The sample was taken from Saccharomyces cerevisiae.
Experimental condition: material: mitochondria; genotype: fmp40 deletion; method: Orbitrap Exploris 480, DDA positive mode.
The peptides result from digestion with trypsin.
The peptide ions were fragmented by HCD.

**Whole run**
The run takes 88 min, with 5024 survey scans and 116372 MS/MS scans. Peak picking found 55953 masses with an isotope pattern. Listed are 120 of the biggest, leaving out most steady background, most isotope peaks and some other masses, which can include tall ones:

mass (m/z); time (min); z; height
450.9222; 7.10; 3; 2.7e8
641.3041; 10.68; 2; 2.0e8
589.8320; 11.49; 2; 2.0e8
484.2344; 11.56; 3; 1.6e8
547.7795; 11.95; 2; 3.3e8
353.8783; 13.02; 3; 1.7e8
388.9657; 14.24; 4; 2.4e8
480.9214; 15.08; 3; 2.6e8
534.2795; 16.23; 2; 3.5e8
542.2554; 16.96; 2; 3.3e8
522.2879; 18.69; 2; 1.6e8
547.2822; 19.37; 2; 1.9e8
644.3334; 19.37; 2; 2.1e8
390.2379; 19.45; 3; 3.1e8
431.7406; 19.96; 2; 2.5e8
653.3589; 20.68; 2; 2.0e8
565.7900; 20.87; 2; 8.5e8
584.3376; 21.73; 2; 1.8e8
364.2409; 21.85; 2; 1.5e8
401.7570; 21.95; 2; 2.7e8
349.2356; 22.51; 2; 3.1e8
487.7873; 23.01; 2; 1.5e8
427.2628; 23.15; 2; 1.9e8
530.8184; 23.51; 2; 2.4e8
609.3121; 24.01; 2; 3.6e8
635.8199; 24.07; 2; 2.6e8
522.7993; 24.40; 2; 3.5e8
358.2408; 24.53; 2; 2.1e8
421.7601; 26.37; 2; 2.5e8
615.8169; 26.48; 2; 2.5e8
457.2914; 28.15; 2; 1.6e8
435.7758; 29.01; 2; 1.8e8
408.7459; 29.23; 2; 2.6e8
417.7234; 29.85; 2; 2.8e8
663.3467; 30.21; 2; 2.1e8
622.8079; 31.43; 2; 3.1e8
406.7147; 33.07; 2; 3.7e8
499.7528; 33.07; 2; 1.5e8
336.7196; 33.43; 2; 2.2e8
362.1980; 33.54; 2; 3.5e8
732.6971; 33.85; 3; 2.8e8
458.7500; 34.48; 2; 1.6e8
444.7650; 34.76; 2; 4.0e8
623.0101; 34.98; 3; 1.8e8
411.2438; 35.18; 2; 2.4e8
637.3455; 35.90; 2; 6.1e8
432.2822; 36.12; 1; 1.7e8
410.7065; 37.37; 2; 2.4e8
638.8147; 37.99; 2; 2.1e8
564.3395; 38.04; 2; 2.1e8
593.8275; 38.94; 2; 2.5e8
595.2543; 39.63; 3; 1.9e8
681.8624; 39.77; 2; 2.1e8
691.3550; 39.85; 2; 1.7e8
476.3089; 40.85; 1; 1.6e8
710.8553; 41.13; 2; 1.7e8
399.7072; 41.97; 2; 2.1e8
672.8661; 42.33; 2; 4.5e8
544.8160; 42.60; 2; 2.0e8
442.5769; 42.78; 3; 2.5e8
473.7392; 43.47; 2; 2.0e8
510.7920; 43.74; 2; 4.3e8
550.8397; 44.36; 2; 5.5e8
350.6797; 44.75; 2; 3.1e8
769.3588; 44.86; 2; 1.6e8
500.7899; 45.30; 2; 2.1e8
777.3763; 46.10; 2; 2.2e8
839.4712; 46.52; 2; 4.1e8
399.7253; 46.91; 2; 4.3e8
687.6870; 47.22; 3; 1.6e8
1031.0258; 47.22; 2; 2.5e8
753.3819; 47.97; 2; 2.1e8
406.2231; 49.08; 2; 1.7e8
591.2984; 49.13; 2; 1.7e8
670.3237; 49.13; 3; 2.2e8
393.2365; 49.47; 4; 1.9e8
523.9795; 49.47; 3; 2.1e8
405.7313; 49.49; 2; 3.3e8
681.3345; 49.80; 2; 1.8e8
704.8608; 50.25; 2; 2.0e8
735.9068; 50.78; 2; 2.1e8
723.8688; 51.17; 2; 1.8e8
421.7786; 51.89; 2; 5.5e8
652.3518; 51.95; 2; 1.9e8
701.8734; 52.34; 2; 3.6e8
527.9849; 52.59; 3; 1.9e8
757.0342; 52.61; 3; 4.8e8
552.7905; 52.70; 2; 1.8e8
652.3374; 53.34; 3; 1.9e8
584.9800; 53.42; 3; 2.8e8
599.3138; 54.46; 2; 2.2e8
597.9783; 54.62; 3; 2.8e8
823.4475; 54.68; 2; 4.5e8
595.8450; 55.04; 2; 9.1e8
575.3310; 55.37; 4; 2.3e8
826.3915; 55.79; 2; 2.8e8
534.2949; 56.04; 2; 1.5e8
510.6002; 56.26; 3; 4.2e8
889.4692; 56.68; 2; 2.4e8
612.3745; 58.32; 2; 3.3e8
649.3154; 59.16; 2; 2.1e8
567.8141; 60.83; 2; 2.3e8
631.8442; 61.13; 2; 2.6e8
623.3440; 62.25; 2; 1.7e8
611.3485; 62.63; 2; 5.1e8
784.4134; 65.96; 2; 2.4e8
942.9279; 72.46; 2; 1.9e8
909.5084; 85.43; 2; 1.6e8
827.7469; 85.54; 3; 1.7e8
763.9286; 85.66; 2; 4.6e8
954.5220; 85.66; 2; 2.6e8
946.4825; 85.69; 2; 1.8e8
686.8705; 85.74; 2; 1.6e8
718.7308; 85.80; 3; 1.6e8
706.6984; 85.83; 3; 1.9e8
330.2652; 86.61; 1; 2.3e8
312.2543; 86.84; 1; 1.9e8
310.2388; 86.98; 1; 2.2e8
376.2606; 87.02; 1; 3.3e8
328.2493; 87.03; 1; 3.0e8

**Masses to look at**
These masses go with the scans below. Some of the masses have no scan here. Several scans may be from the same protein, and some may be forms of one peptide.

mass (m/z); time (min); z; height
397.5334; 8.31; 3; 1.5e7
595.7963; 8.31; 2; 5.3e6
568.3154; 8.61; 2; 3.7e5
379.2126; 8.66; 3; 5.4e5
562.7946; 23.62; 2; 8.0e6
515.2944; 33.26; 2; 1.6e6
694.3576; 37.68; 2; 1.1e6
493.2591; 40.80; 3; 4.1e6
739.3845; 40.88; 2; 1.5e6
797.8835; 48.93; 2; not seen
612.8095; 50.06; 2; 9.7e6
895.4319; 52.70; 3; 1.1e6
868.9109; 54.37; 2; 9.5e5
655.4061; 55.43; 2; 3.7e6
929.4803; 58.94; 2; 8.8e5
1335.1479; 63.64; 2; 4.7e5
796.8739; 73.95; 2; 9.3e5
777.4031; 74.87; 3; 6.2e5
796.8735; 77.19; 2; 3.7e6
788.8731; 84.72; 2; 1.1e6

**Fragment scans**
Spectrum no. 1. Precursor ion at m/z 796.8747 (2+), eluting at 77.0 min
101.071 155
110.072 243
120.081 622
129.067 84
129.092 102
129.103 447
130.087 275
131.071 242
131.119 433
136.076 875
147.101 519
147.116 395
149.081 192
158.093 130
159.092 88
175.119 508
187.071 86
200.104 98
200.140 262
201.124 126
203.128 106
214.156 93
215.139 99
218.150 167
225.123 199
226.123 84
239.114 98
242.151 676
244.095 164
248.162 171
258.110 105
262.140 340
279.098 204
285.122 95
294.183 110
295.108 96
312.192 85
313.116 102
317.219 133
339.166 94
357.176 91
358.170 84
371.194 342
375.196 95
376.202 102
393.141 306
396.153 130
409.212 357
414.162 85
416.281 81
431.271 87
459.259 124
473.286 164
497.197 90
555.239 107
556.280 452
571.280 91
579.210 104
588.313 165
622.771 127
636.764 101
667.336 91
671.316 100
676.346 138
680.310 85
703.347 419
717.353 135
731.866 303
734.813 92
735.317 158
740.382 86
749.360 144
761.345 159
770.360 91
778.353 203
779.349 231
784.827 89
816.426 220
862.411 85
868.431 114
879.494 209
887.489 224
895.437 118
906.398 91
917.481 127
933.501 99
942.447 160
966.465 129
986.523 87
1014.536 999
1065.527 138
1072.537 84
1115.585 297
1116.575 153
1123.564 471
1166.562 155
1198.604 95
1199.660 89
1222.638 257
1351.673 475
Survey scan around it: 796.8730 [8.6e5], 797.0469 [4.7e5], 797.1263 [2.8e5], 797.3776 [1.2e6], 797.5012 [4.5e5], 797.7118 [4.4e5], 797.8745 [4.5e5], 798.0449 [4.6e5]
Candidates, best first:
* AN[+0.9840]GSM[+15.9949]TPTLFFFDK [0.99]
Protein: Probable transcriptional regulatory protein HAH1 (YGR021W, P53212)
Ion assignments: 1014.536: y8 | 120.081: F immonium | 556.280: y4 | 129.103: y1-H2O | 703.347: y5 | 409.212: y3 | 262.140: y2 | 1115.585: y9 | 130.087: y1-NH3 | 816.426: y6 | 244.095: b3 | 761.345: y13^2 | 917.481: y7 | 459.259: int. PTLF | 294.183: int. PTL-H2O | 579.210: b6 | 313.116: b4-H2O | 187.071: b2 | 312.192: int. PTL | 414.162: b5-CH4SO

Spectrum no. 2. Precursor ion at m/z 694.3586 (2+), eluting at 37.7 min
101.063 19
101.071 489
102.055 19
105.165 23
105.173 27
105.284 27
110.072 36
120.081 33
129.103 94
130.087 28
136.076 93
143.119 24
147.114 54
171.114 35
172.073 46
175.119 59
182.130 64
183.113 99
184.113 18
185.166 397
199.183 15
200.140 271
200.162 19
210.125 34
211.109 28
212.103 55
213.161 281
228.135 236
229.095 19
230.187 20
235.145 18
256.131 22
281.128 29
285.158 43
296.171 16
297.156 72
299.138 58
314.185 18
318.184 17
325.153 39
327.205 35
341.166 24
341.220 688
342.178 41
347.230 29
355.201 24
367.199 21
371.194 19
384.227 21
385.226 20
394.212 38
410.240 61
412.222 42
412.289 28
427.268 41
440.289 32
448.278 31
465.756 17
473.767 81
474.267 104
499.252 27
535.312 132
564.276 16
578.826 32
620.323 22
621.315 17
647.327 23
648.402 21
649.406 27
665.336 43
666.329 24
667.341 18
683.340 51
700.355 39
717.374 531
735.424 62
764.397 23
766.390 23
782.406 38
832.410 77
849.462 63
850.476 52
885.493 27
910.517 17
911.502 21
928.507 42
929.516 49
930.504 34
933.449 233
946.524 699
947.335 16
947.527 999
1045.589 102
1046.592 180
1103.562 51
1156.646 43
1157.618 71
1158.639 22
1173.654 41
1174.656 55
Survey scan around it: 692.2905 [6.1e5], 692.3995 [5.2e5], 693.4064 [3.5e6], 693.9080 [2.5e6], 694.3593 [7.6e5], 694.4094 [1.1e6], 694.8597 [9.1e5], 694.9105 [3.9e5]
Candidates, best first:
* LGNGITDPSMNIR [0.90]
Protein: Probable transcriptional regulatory protein HAH1 (YGR021W, P53212)
Ion assignments: 717.374: y6 | 933.449: y8 | 832.410: y7 | 175.119: y1 | 1103.562: y10 | 285.158: b3 | 342.178: b4 | 325.153: b4-NH3 | 700.355: y6-NH3 | 171.114: b2 | 143.119: a2 | 620.323: y5 | 385.226: y3-NH3 | 314.185: a4
Likely interfering peptide: LVQVPNSISTTVK, charge 2, m/z 693.41; its peaks: 147.114: y1 | 213.161: b2 | 341.220: b3 | 347.230: y3 | 440.289: b4 | 448.278: y4 | 535.312: y5 | 648.402: y6 | 946.524: y9 | 1045.589: y10 | 1173.654: y11

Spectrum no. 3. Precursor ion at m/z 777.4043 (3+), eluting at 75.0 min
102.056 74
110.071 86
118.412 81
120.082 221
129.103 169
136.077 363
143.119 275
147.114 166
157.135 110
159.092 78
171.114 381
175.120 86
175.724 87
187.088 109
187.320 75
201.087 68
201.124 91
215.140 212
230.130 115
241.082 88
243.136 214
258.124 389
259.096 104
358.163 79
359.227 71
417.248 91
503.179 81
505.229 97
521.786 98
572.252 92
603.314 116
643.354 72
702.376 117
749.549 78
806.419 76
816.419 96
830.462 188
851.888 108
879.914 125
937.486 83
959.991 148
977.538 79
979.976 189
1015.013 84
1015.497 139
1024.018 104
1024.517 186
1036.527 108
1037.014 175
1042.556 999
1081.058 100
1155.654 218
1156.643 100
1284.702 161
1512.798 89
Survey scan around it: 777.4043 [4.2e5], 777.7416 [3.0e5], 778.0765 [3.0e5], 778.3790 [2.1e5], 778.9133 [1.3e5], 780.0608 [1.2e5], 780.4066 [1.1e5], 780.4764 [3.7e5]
Candidates, best first:
* VAIEEEFDIEIPDKVADELR [0.99]
Protein: Acyl carrier protein, mitochondrial (ACP1, P32463)
Ion assignments: 1042.556: y9 | 258.124: y4-NH3^2 | 171.114: b2 | 143.119: a2 | 120.082: F immonium | 1155.654: y10 | 243.136: int. IE | 215.140: int. IE-CO | 1024.517: y17^2 M+1 | 1284.702: y11 | 1015.497: y17-NH3^2 | 702.376: y6 | 603.314: y5 | 259.096: int. EE | 1024.018: y17^2 | 521.786: y9^2 | 505.229: int. EFDI | 417.248: y3 | 1512.798: y13 | 241.082: int. EE-H2O | 175.120: y1 | 1015.013: y17-H2O^2 | 358.163: int. DIE | 102.056: E immonium

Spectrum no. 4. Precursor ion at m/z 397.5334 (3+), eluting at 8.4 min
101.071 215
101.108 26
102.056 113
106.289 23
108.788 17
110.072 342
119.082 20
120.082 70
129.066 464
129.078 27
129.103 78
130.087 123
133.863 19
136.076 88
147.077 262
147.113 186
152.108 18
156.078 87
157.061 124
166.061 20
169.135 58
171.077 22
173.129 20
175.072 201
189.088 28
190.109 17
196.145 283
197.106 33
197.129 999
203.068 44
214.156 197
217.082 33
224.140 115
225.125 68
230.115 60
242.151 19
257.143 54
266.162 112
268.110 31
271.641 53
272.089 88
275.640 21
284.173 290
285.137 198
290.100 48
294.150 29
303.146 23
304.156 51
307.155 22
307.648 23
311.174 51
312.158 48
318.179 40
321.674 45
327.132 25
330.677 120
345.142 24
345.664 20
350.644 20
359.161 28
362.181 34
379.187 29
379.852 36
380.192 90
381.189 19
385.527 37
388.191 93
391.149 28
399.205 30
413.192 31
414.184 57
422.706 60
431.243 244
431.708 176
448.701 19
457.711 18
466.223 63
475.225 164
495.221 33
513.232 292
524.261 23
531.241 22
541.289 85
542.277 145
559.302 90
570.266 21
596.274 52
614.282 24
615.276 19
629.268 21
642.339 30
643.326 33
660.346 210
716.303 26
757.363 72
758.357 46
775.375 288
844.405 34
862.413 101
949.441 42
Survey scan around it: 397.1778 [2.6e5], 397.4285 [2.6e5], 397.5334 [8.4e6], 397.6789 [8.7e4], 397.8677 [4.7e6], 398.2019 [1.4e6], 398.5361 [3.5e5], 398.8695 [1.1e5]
Candidates, best first:
* QISSDTQFHK [0.99]
Protein: Acyl carrier protein, mitochondrial (ACP1, P32463)
Ion assignments: 110.072: H immonium | 513.232: b5-H2O | 284.173: y2 | 775.375: y6 | 147.077: int. SS-CO | 431.243: y3 | 101.071: a1 | 660.346: y5 | 175.072: int. SS | 285.137: int. FH | 214.156: a2 | 147.113: y1 | 431.708: y7^2 | 475.225: y8^2 | 542.277: y4-NH3 | 157.061: int. SS-H2O | 130.087: y1-NH3 | 330.677: y5^2 | 224.140: b2-H2O | 266.162: y2-H2O | 862.413: y7 | 388.191: y6^2 | 559.302: y4 | 272.089: int. SSD-H2O | 541.289: y4-H2O | 129.103: y1-H2O | 757.363: y6-H2O | 120.082: F immonium | 225.125: b2-NH3 | 466.223: y8-H2O^2 | 422.706: y7-H2O^2 | 230.115: int. TQ | 257.143: int. FH-CO | 271.641: y4-NH3^2 | 311.174: b3-H2O | 312.158: b3-NH3 | 290.100: int. SSD | 758.357: y6-NH3 | 321.674: y5-H2O^2 | 203.068: int. SD | 949.441: y8 | 844.405: y7-H2O | 217.082: int. DT | 643.326: y5-NH3 | 413.192: int. QFH | 642.339: y5-H2O | 379.187: y6-H2O^2 | 189.088: int. DT-CO | 391.149: int. SSDT | 101.108: K immonium | 327.132: int. DTQ-H2O | 614.282: b6-H2O | 345.142: int. DTQ | 531.241: b5 | 242.151: b2

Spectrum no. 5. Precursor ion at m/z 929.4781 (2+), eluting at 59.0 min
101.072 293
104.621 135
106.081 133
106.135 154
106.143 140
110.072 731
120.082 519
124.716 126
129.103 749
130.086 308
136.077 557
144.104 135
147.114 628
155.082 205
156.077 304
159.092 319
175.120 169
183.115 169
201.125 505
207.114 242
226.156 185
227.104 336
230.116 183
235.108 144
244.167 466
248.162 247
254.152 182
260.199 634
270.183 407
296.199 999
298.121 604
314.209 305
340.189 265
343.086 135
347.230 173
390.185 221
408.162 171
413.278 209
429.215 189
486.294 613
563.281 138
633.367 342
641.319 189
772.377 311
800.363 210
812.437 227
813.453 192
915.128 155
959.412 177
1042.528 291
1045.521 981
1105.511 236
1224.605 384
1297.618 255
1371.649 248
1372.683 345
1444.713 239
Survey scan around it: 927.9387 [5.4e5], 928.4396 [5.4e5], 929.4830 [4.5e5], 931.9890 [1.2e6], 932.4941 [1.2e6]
Candidates, best first:
* VTIVFDHPAEDFPELK at M+1 [0.99]
Protein: ULP1-interacting protein 4 (UIP4, Q08926)
Ion assignments: 296.199: b3-H2O | 1045.521: y9 | 129.103: y1-H2O | 110.072: H immonium | 260.199: y2 | 147.114: y1 | 486.294: y4 | 120.082: F immonium | 201.125: b2 | 1224.605: b11 | 633.367: y5 | 227.104: int. PE | 772.377: y13^2 | 130.086: y1-NH3 | 314.209: b3 | 340.189: int. PEL | 1297.618: y11 | 1371.649: b12 | 812.437: b7 | 413.278: b4 | 183.115: b2-H2O

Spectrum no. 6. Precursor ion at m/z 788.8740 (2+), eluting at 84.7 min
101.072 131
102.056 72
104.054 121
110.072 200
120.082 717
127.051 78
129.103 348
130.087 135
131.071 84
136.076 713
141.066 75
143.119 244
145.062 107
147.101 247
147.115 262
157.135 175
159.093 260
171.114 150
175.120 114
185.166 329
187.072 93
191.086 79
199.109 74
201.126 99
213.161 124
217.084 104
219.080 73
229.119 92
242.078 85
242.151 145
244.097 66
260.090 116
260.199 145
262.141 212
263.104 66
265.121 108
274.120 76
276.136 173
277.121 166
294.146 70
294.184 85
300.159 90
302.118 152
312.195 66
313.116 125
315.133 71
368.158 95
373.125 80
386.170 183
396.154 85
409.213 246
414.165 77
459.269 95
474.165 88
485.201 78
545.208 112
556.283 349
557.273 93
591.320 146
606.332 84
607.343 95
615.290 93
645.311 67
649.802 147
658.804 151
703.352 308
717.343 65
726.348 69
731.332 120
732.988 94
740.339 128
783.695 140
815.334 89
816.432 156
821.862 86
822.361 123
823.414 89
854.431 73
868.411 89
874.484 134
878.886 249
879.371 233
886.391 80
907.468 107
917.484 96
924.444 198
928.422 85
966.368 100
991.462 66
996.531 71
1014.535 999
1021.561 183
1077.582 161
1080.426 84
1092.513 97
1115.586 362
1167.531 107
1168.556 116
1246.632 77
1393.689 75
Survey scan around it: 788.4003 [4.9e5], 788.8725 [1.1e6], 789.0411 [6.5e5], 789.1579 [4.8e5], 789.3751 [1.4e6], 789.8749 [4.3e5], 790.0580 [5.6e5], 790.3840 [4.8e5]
Relative to scan 1, the neutral mass is about 16.00 Da lighter. Recurring here: that scan's y2, y3, y4, y5, y6, y7, y8 and y9.
Candidates, best first:
* AN[+0.9840]GSMTPTLFFFDK [0.98]
Protein: Probable transcriptional regulatory protein HAH1 (YGR021W, P53212)
Ion assignments: 1014.535: y8 | 120.082: F immonium | 1115.586: y9 | 556.283: y4 | 129.103: y1-H2O | 703.352: y5 | 147.115: y1 | 409.213: y3 | 262.141: y2 | 816.432: y6 | 130.087: y1-NH3 | 313.116: b4-H2O | 104.054: M immonium | 260.090: int. N[+0.9840]GS | 1168.556: b11 | 545.208: b6-H2O | 917.484: y7 | 187.072: b2 | 300.159: int. TPT | 294.184: int. PTL-H2O | 242.078: int. N[+0.9840]GS-H2O | 606.332: int. PTLFF | 1246.632: y10 | 996.531: y8-H2O | 312.195: int. PTL | 244.097: b3

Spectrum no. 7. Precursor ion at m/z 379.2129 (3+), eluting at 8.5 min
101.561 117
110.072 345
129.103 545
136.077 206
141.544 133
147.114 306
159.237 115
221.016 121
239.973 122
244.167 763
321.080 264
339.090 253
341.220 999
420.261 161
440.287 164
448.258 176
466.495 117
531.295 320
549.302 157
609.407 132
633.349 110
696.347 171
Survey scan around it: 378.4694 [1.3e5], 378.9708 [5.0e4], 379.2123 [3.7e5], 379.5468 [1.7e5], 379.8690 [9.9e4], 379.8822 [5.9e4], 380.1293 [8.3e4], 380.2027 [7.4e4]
Candidates, best first:
* KGYVTM[+15.9949]VPPK [0.99]
Protein: Probable transcriptional regulatory protein HAH1 (YGR021W, P53212)
Ion assignments: 341.220: y3 | 244.167: y2 | 129.103: y1-H2O | 531.295: b5-H2O | 147.114: y1 | 136.077: Y immonium | 448.258: b4 | 696.347: b6 | 440.287: y4 | 420.261: a4 | 549.302: b5

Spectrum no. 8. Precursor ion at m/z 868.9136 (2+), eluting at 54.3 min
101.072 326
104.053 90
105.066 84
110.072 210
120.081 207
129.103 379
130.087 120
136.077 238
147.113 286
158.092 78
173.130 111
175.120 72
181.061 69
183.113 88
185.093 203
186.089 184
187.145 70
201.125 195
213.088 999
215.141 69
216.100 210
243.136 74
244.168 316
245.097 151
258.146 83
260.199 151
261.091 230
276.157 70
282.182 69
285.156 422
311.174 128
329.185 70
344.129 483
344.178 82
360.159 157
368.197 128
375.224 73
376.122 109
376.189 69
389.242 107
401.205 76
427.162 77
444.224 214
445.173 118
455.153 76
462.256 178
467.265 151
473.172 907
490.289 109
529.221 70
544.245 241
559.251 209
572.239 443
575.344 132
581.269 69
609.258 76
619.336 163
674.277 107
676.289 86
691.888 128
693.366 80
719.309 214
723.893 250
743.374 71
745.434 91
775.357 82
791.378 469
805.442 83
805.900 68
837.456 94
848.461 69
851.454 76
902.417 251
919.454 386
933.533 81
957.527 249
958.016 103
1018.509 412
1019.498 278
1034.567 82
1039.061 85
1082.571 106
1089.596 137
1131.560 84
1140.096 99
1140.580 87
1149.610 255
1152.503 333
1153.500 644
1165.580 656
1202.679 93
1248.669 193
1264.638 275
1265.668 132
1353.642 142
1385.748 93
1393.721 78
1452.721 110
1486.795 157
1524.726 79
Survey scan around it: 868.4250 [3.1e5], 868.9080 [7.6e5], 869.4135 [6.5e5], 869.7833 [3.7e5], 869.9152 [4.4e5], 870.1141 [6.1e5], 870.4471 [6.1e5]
Candidates, best first:
* PDMEVFVQGDETLEK [0.99]
Protein: Probable transcriptional regulatory protein HAH1 (YGR021W, P53212)
Ion assignments: 213.088: b2 | 473.172: b4 | 1165.580: y10 | 344.129: b3 | 791.378: y7 | 572.239: b5 | 285.156: int. VQG | 1018.509: y9 | 129.103: y1-H2O | 101.072: Q immonium | 147.113: y1 | 1264.638: y11 | 902.417: y8-NH3 | 544.245: a5 | 719.309: b6 | 120.081: F immonium | 185.093: a2 | 619.336: y5 | 360.159: int. MEV | 130.087: y1-NH3 | 490.289: y4 | 376.122: int. DME | 389.242: y3 | 104.053: M immonium | 258.146: y2-H2O | 1524.726: y13 | 276.157: y2 | 376.189: int. EVF

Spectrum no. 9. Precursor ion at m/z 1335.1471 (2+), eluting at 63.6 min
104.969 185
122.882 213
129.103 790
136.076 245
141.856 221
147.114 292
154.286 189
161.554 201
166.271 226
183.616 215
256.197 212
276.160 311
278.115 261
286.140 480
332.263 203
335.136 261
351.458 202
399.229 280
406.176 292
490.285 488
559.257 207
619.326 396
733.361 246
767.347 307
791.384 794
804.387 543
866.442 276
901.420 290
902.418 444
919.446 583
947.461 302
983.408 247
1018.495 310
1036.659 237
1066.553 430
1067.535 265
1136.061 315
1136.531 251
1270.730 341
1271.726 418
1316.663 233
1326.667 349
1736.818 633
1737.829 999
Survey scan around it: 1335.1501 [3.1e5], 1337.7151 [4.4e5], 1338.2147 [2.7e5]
Candidates, best first:
* DLGIGYNAKPDMEVFVQGDETLEK at M+1 [0.98]
Protein: Probable transcriptional regulatory protein HAH1 (YGR021W, P53212)
Ion assignments: 1737.829: y15 M+1 | 791.384: y7 | 129.103: y1-H2O | 1736.818: y15 | 919.446: y8 | 804.387: b8 | 490.285: y4 | 286.140: b3 | 902.418: y8-NH3 | 619.326: y5 | 276.160: y2 | 1018.495: y9 | 147.114: y1 | 406.176: int. GYNA | 901.420: y8-H2O | 399.229: b4 | 866.442: b16-H2O^2 | 278.115: int. YN | 335.136: int. GYN | 733.361: b7 | 136.076: Y immonium

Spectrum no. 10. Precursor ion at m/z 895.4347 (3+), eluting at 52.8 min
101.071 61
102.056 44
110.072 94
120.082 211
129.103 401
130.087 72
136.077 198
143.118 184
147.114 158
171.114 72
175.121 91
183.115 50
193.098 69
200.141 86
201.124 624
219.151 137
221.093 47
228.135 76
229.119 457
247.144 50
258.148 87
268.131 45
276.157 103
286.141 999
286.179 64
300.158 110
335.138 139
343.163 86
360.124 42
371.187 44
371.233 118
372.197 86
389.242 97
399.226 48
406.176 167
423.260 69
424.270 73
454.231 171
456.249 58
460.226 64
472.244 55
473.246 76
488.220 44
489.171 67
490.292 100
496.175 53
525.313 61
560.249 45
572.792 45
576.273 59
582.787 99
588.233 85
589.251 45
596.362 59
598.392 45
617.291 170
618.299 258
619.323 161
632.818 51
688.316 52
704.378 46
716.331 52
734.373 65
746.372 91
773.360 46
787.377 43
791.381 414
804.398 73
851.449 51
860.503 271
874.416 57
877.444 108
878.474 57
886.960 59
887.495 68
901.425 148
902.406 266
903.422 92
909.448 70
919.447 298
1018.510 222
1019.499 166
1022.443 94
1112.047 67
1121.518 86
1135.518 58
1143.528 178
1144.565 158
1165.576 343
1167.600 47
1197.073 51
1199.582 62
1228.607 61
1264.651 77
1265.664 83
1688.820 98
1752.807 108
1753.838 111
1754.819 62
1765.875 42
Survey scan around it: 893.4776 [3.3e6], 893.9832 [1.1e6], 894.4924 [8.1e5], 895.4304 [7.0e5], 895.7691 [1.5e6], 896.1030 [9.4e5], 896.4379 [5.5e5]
Compared with scan 8, the neutral mass is about 947.47 Da heavier. The peaks in common include that scan's y2, y3, y4, y5, y7, y9, y10 and y11.
Candidates, best first:
* DLGIGYNAKPDM[+15.9949]EVFVQGDETLEK [0.99]
Protein: Probable transcriptional regulatory protein HAH1 (YGR021W, P53212)
Ion assignments: 286.141: b3 | 201.124: a2 | 229.119: b2 | 791.381: y7 | 129.103: y1-H2O | 1165.576: y10 | 919.447: y8 | 902.406: y8-NH3 | 1018.510: y9 | 120.082: F immonium | 136.077: Y immonium | 143.118: int. LG-CO | 1143.528: y20^2 | 406.176: int. GYNA | 619.323: y5 | 147.114: y1 | 1144.565: b11 | 901.425: y8-H2O | 335.138: int. GYN | 219.151: int. VF-CO | 371.233: y3-H2O | 1752.807: y15 | 276.157: y2 | 490.292: y4 | 1688.820: y15-CH4SO | 389.242: y3 | 258.148: a3 | 200.141: int. AK | 588.233: int. PDM[+15.9949]EV | 1265.664: y11 M+1 | 1264.651: y11 | 228.135: int. VQ | 804.398: b8 | 130.087: y1-NH3 | 171.114: int. LG | 193.098: int. GY-CO | 489.171: int. PDM[+15.9949]E | 734.373: y6 | 460.226: y8^2 | 101.071: Q immonium | 1228.607: y22^2 | 456.249: b5 | 874.416: b16-H2O^2 | 716.331: b7-NH3 | 632.818: y11^2 | 247.144: int. VF | 399.226: b4 | 221.093: int. GY | 773.360: y7-H2O | 572.792: b11^2 | 268.131: b3-H2O | 102.056: E immonium | 488.220: int. KPDM[+15.9949] | 787.377: b8-NH3 | 1765.875: b16 | 360.124: int. PDM[+15.9949]

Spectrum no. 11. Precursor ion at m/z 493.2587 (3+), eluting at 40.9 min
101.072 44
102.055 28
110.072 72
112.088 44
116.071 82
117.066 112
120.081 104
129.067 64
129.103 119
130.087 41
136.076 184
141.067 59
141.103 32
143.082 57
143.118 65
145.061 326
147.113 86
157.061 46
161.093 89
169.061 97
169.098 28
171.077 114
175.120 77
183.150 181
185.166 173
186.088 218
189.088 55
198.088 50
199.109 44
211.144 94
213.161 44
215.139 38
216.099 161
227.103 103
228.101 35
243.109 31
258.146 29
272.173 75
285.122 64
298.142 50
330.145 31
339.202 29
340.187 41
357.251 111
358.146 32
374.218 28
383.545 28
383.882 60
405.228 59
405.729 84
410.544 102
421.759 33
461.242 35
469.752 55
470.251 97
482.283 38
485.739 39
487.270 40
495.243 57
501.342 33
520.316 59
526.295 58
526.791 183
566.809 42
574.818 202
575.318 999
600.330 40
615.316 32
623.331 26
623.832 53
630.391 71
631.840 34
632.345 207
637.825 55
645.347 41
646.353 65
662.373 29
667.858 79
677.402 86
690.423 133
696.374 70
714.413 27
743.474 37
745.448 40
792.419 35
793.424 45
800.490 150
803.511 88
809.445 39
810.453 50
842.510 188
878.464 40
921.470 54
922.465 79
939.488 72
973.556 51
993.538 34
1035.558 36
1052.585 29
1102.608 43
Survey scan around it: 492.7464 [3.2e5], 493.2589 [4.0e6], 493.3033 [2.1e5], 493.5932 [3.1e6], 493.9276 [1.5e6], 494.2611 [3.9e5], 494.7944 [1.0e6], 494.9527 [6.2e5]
Candidates, best first:
* SGANPLEFYARPR [0.99]
Protein: Small ribosomal subunit protein bS18m (RSM18, P40033)
Ion assignments: 145.061: b2 | 574.818: y9^2 | 136.076: Y immonium | 216.099: b3 | 117.066: a2 | 120.081: F immonium | 175.120: y1 | 272.173: y2 | 405.228: y6^2 | 526.295: y8^2 | 469.752: y7^2 | 921.470: y7-NH3 | 198.088: b3-H2O | 112.088: R-NH3 immonium | 645.347: y5-NH3 | 340.187: int. PLE | 809.445: y6 | 482.283: y4-NH3 | 792.419: y6-NH3 | 461.242: y7-NH3^2 | 631.840: y10^2 | 330.145: b4 | 243.109: int. GAN | 662.373: y5 | 102.055: E immonium | 623.331: y10-NH3^2

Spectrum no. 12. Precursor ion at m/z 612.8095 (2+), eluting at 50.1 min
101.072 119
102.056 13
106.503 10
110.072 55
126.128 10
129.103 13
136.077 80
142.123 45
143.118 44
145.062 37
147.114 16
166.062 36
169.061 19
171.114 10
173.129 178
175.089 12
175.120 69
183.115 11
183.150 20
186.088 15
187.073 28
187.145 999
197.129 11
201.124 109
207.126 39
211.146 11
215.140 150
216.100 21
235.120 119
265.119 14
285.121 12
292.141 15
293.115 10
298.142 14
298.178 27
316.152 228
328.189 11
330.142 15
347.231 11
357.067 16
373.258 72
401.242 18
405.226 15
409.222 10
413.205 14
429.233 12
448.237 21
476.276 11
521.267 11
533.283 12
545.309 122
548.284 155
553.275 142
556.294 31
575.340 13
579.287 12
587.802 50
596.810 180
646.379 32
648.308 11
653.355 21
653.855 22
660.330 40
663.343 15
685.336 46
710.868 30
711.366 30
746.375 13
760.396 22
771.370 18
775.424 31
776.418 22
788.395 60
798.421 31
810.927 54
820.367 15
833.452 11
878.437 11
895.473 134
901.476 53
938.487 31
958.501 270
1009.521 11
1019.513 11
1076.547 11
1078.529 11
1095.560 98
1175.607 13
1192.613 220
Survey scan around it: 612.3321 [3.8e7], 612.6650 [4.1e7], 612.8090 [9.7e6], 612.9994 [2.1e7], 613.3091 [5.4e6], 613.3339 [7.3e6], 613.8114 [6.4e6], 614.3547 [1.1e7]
Compared with scan 11, this peptide measures about 253.15 Da lighter. The peaks in common include that scan's b2, b3, b4 and y1. Moved by the same mass, divided by the ion's charge: that scan's y5 to 409.222 (y3 here), y6 to 556.294 (y4 here), y9^2 to 448.237 (y7^2 here).
Candidates, best first:
* SGANPLEFYAR [0.90]
Protein: Small ribosomal subunit protein bS18m (RSM18, P40033)
Ion assignments: 895.473: y7 | 136.077: Y immonium | 175.120: y1 | 685.336: y5 | 145.062: b2 | 556.294: y4 | 798.421: y6 | 448.237: y7^2 | 216.100: b3 | 330.142: b4 | 102.056: E immonium | 1009.521: y8 | 878.437: y7-NH3 | 409.222: y3

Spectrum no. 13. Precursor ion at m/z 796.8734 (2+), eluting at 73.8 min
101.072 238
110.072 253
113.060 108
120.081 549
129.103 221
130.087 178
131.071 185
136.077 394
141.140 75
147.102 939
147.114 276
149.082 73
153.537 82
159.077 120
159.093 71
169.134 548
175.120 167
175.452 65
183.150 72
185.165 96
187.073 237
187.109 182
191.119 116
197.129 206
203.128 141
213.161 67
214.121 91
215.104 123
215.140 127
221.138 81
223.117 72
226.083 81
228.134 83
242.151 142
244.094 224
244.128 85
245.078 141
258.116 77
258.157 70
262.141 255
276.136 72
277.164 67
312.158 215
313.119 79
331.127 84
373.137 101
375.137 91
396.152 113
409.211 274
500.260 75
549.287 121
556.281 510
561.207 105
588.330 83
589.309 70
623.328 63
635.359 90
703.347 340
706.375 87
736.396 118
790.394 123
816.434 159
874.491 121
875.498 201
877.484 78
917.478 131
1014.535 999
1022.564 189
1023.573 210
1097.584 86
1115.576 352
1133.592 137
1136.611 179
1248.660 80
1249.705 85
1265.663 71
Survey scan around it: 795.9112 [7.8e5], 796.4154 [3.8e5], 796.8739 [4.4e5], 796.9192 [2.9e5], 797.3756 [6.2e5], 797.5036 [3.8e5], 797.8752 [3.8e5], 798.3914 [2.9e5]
The same precursor as scan 1, but 3 min earlier. The peaks in common include scan 1's y2, y3, y4, y5, y6, y7, y8 and y9.
Candidates, best first:
* AN[+0.9840]GSM[+15.9949]TPTLFFFDK [0.98]
Protein: Probable transcriptional regulatory protein HAH1 (YGR021W, P53212)
Ion assignments: 1014.535: y8 | 120.081: F immonium | 556.281: y4 | 1115.576: y9 | 703.347: y5 | 147.114: y1 | 409.211: y3 | 262.141: y2 | 187.073: b2 | 244.094: b3 | 129.103: y1-H2O | 130.087: y1-NH3 | 816.434: y6 | 917.478: y7 | 549.287: y9-H2O^2 | 159.077: a2 | 244.128: y2-H2O | 331.127: b4 | 226.083: b3-H2O | 313.119: b4-H2O

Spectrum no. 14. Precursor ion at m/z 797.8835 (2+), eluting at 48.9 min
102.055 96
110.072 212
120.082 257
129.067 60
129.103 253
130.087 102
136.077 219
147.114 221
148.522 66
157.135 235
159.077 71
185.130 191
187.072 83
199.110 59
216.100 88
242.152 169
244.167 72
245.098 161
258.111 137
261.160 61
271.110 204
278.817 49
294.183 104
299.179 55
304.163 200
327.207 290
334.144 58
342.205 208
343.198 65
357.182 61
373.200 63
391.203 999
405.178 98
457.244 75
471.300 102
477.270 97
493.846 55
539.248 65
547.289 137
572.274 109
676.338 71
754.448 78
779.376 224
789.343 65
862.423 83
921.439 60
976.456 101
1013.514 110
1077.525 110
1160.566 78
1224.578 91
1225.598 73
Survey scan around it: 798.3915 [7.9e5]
Candidates, best first:
* IAGEFTNWEGVPM[+15.9949]K [0.99]
Protein: ULP1-interacting protein 4 (UIP4, Q08926)
Ion assignments: 391.203: y3 | 327.207: y3-CH4SO | 120.082: F immonium | 129.103: y1-H2O | 157.135: a2 | 147.114: y1 | 185.130: b2 | 242.152: b3 | 245.098: int. PM[+15.9949] | 258.111: int. AGE | 547.289: y5 | 1013.514: y9-CH4SO | 130.087: y1-NH3 | 976.456: y8 | 405.178: int. AGEF | 102.055: E immonium | 1224.578: y10 | 216.100: int. TN | 862.423: y7 | 187.072: int. GE | 159.077: int. GE-CO | 676.338: y6 | 129.067: int. AG | 334.144: int. GEF

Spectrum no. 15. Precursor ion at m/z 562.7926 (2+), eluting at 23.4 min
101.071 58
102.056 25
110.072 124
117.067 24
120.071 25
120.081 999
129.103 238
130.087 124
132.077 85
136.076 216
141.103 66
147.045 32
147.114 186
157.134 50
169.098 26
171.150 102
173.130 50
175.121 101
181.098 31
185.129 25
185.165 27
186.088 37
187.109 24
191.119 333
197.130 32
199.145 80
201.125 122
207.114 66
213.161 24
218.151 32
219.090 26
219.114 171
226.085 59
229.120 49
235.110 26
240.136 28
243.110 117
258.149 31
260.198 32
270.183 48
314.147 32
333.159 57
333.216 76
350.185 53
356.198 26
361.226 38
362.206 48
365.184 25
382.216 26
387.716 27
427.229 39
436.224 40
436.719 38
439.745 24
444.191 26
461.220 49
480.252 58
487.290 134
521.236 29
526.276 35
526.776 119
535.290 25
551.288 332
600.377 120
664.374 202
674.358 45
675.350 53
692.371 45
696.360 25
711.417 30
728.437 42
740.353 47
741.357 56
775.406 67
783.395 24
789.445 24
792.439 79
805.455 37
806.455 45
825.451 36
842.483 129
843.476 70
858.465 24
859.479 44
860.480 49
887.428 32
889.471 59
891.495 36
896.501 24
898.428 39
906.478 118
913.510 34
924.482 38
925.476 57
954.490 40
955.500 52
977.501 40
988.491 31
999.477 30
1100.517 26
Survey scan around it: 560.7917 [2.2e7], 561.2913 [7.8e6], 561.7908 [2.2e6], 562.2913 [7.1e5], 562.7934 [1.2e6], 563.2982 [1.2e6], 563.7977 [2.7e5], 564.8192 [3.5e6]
Candidates, best first:
* FANQIAM[+15.9949]SVK [0.99]
Protein: Probable transcriptional regulatory protein HAH1 (YGR021W, P53212)
Ion assignments: 120.081: F immonium | 191.119: a2 | 551.288: y5 | 129.103: y1-H2O | 664.374: y6 | 147.114: y1 | 219.114: b2 | 487.290: y5-CH4SO | 842.483: y8-CH4SO | 130.087: y1-NH3 | 600.377: y6-CH4SO | 906.478: y8 | 243.110: int. NQ | 792.439: y7 | 333.216: y3 | 775.406: y7-NH3 | 101.071: Q immonium | 480.252: y4 | 333.159: b3 | 157.134: int. IA-CO | 461.220: b4 | 728.437: y7-CH4SO | 186.088: int. AN | 913.510: y9-CH4SO | 314.147: int. ANQ | 387.716: y7-H2O^2 | 444.191: b4-NH3 | 169.098: int. SV-H2O | 356.198: int. NQI | 185.129: int. IA | 187.109: int. SV

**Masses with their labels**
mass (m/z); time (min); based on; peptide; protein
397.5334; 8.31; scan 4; QISSDTQFHK; ACP1
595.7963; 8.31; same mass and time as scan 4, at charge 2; QISSDTQFHK; ACP1
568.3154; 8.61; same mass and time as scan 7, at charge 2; KGYVTM[+15.9949]VPPK; YGR021W
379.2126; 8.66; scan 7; KGYVTM[+15.9949]VPPK; YGR021W
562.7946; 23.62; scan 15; FANQIAM[+15.9949]SVK; YGR021W
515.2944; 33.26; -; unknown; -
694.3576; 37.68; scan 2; LGNGITDPSMNIR; YGR021W
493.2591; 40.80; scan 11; SGANPLEFYARPR; RSM18
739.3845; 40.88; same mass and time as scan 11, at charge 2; SGANPLEFYARPR; RSM18
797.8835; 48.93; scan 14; IAGEFTNWEGVPM[+15.9949]K; UIP4
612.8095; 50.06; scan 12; SGANPLEFYAR; RSM18
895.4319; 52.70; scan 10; DLGIGYNAKPDM[+15.9949]EVFVQGDETLEK; YGR021W
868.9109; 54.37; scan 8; PDMEVFVQGDETLEK; YGR021W
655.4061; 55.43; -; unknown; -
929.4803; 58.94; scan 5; VTIVFDHPAEDFPELK at M+1; UIP4
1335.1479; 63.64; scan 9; DLGIGYNAKPDMEVFVQGDETLEK at M+1; YGR021W
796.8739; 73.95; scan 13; AN[+0.9840]GSM[+15.9949]TPTLFFFDK; YGR021W
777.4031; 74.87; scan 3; VAIEEEFDIEIPDKVADELR; ACP1
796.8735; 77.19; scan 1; AN[+0.9840]GSM[+15.9949]TPTLFFFDK; YGR021W
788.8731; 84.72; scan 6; AN[+0.9840]GSMTPTLFFFDK; YGR021W

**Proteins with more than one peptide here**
- Scans 1, 2, 6, 7, 8, 9, 10, 13 and 15: 6 peptides of Probable transcriptional regulatory protein HAH1 (YGR021W, P53212). These scans cover residues 53-75, 151-174 and 243-266 of its 290 residues.
- Scans 3 and 4: 2 peptides of Acyl carrier protein, mitochondrial (ACP1, P32463). These scans cover residues 67-76 and 90-109 of its 125 residues.
- Scans 5 and 14: 2 peptides of ULP1-interacting protein 4 (UIP4, Q08926). These scans cover residues 2-31 of its 304 residues.
- Scans 11 and 12: 2 peptides of Small ribosomal subunit protein bS18m (RSM18, P40033). These scans cover residues 85-97 of its 138 residues.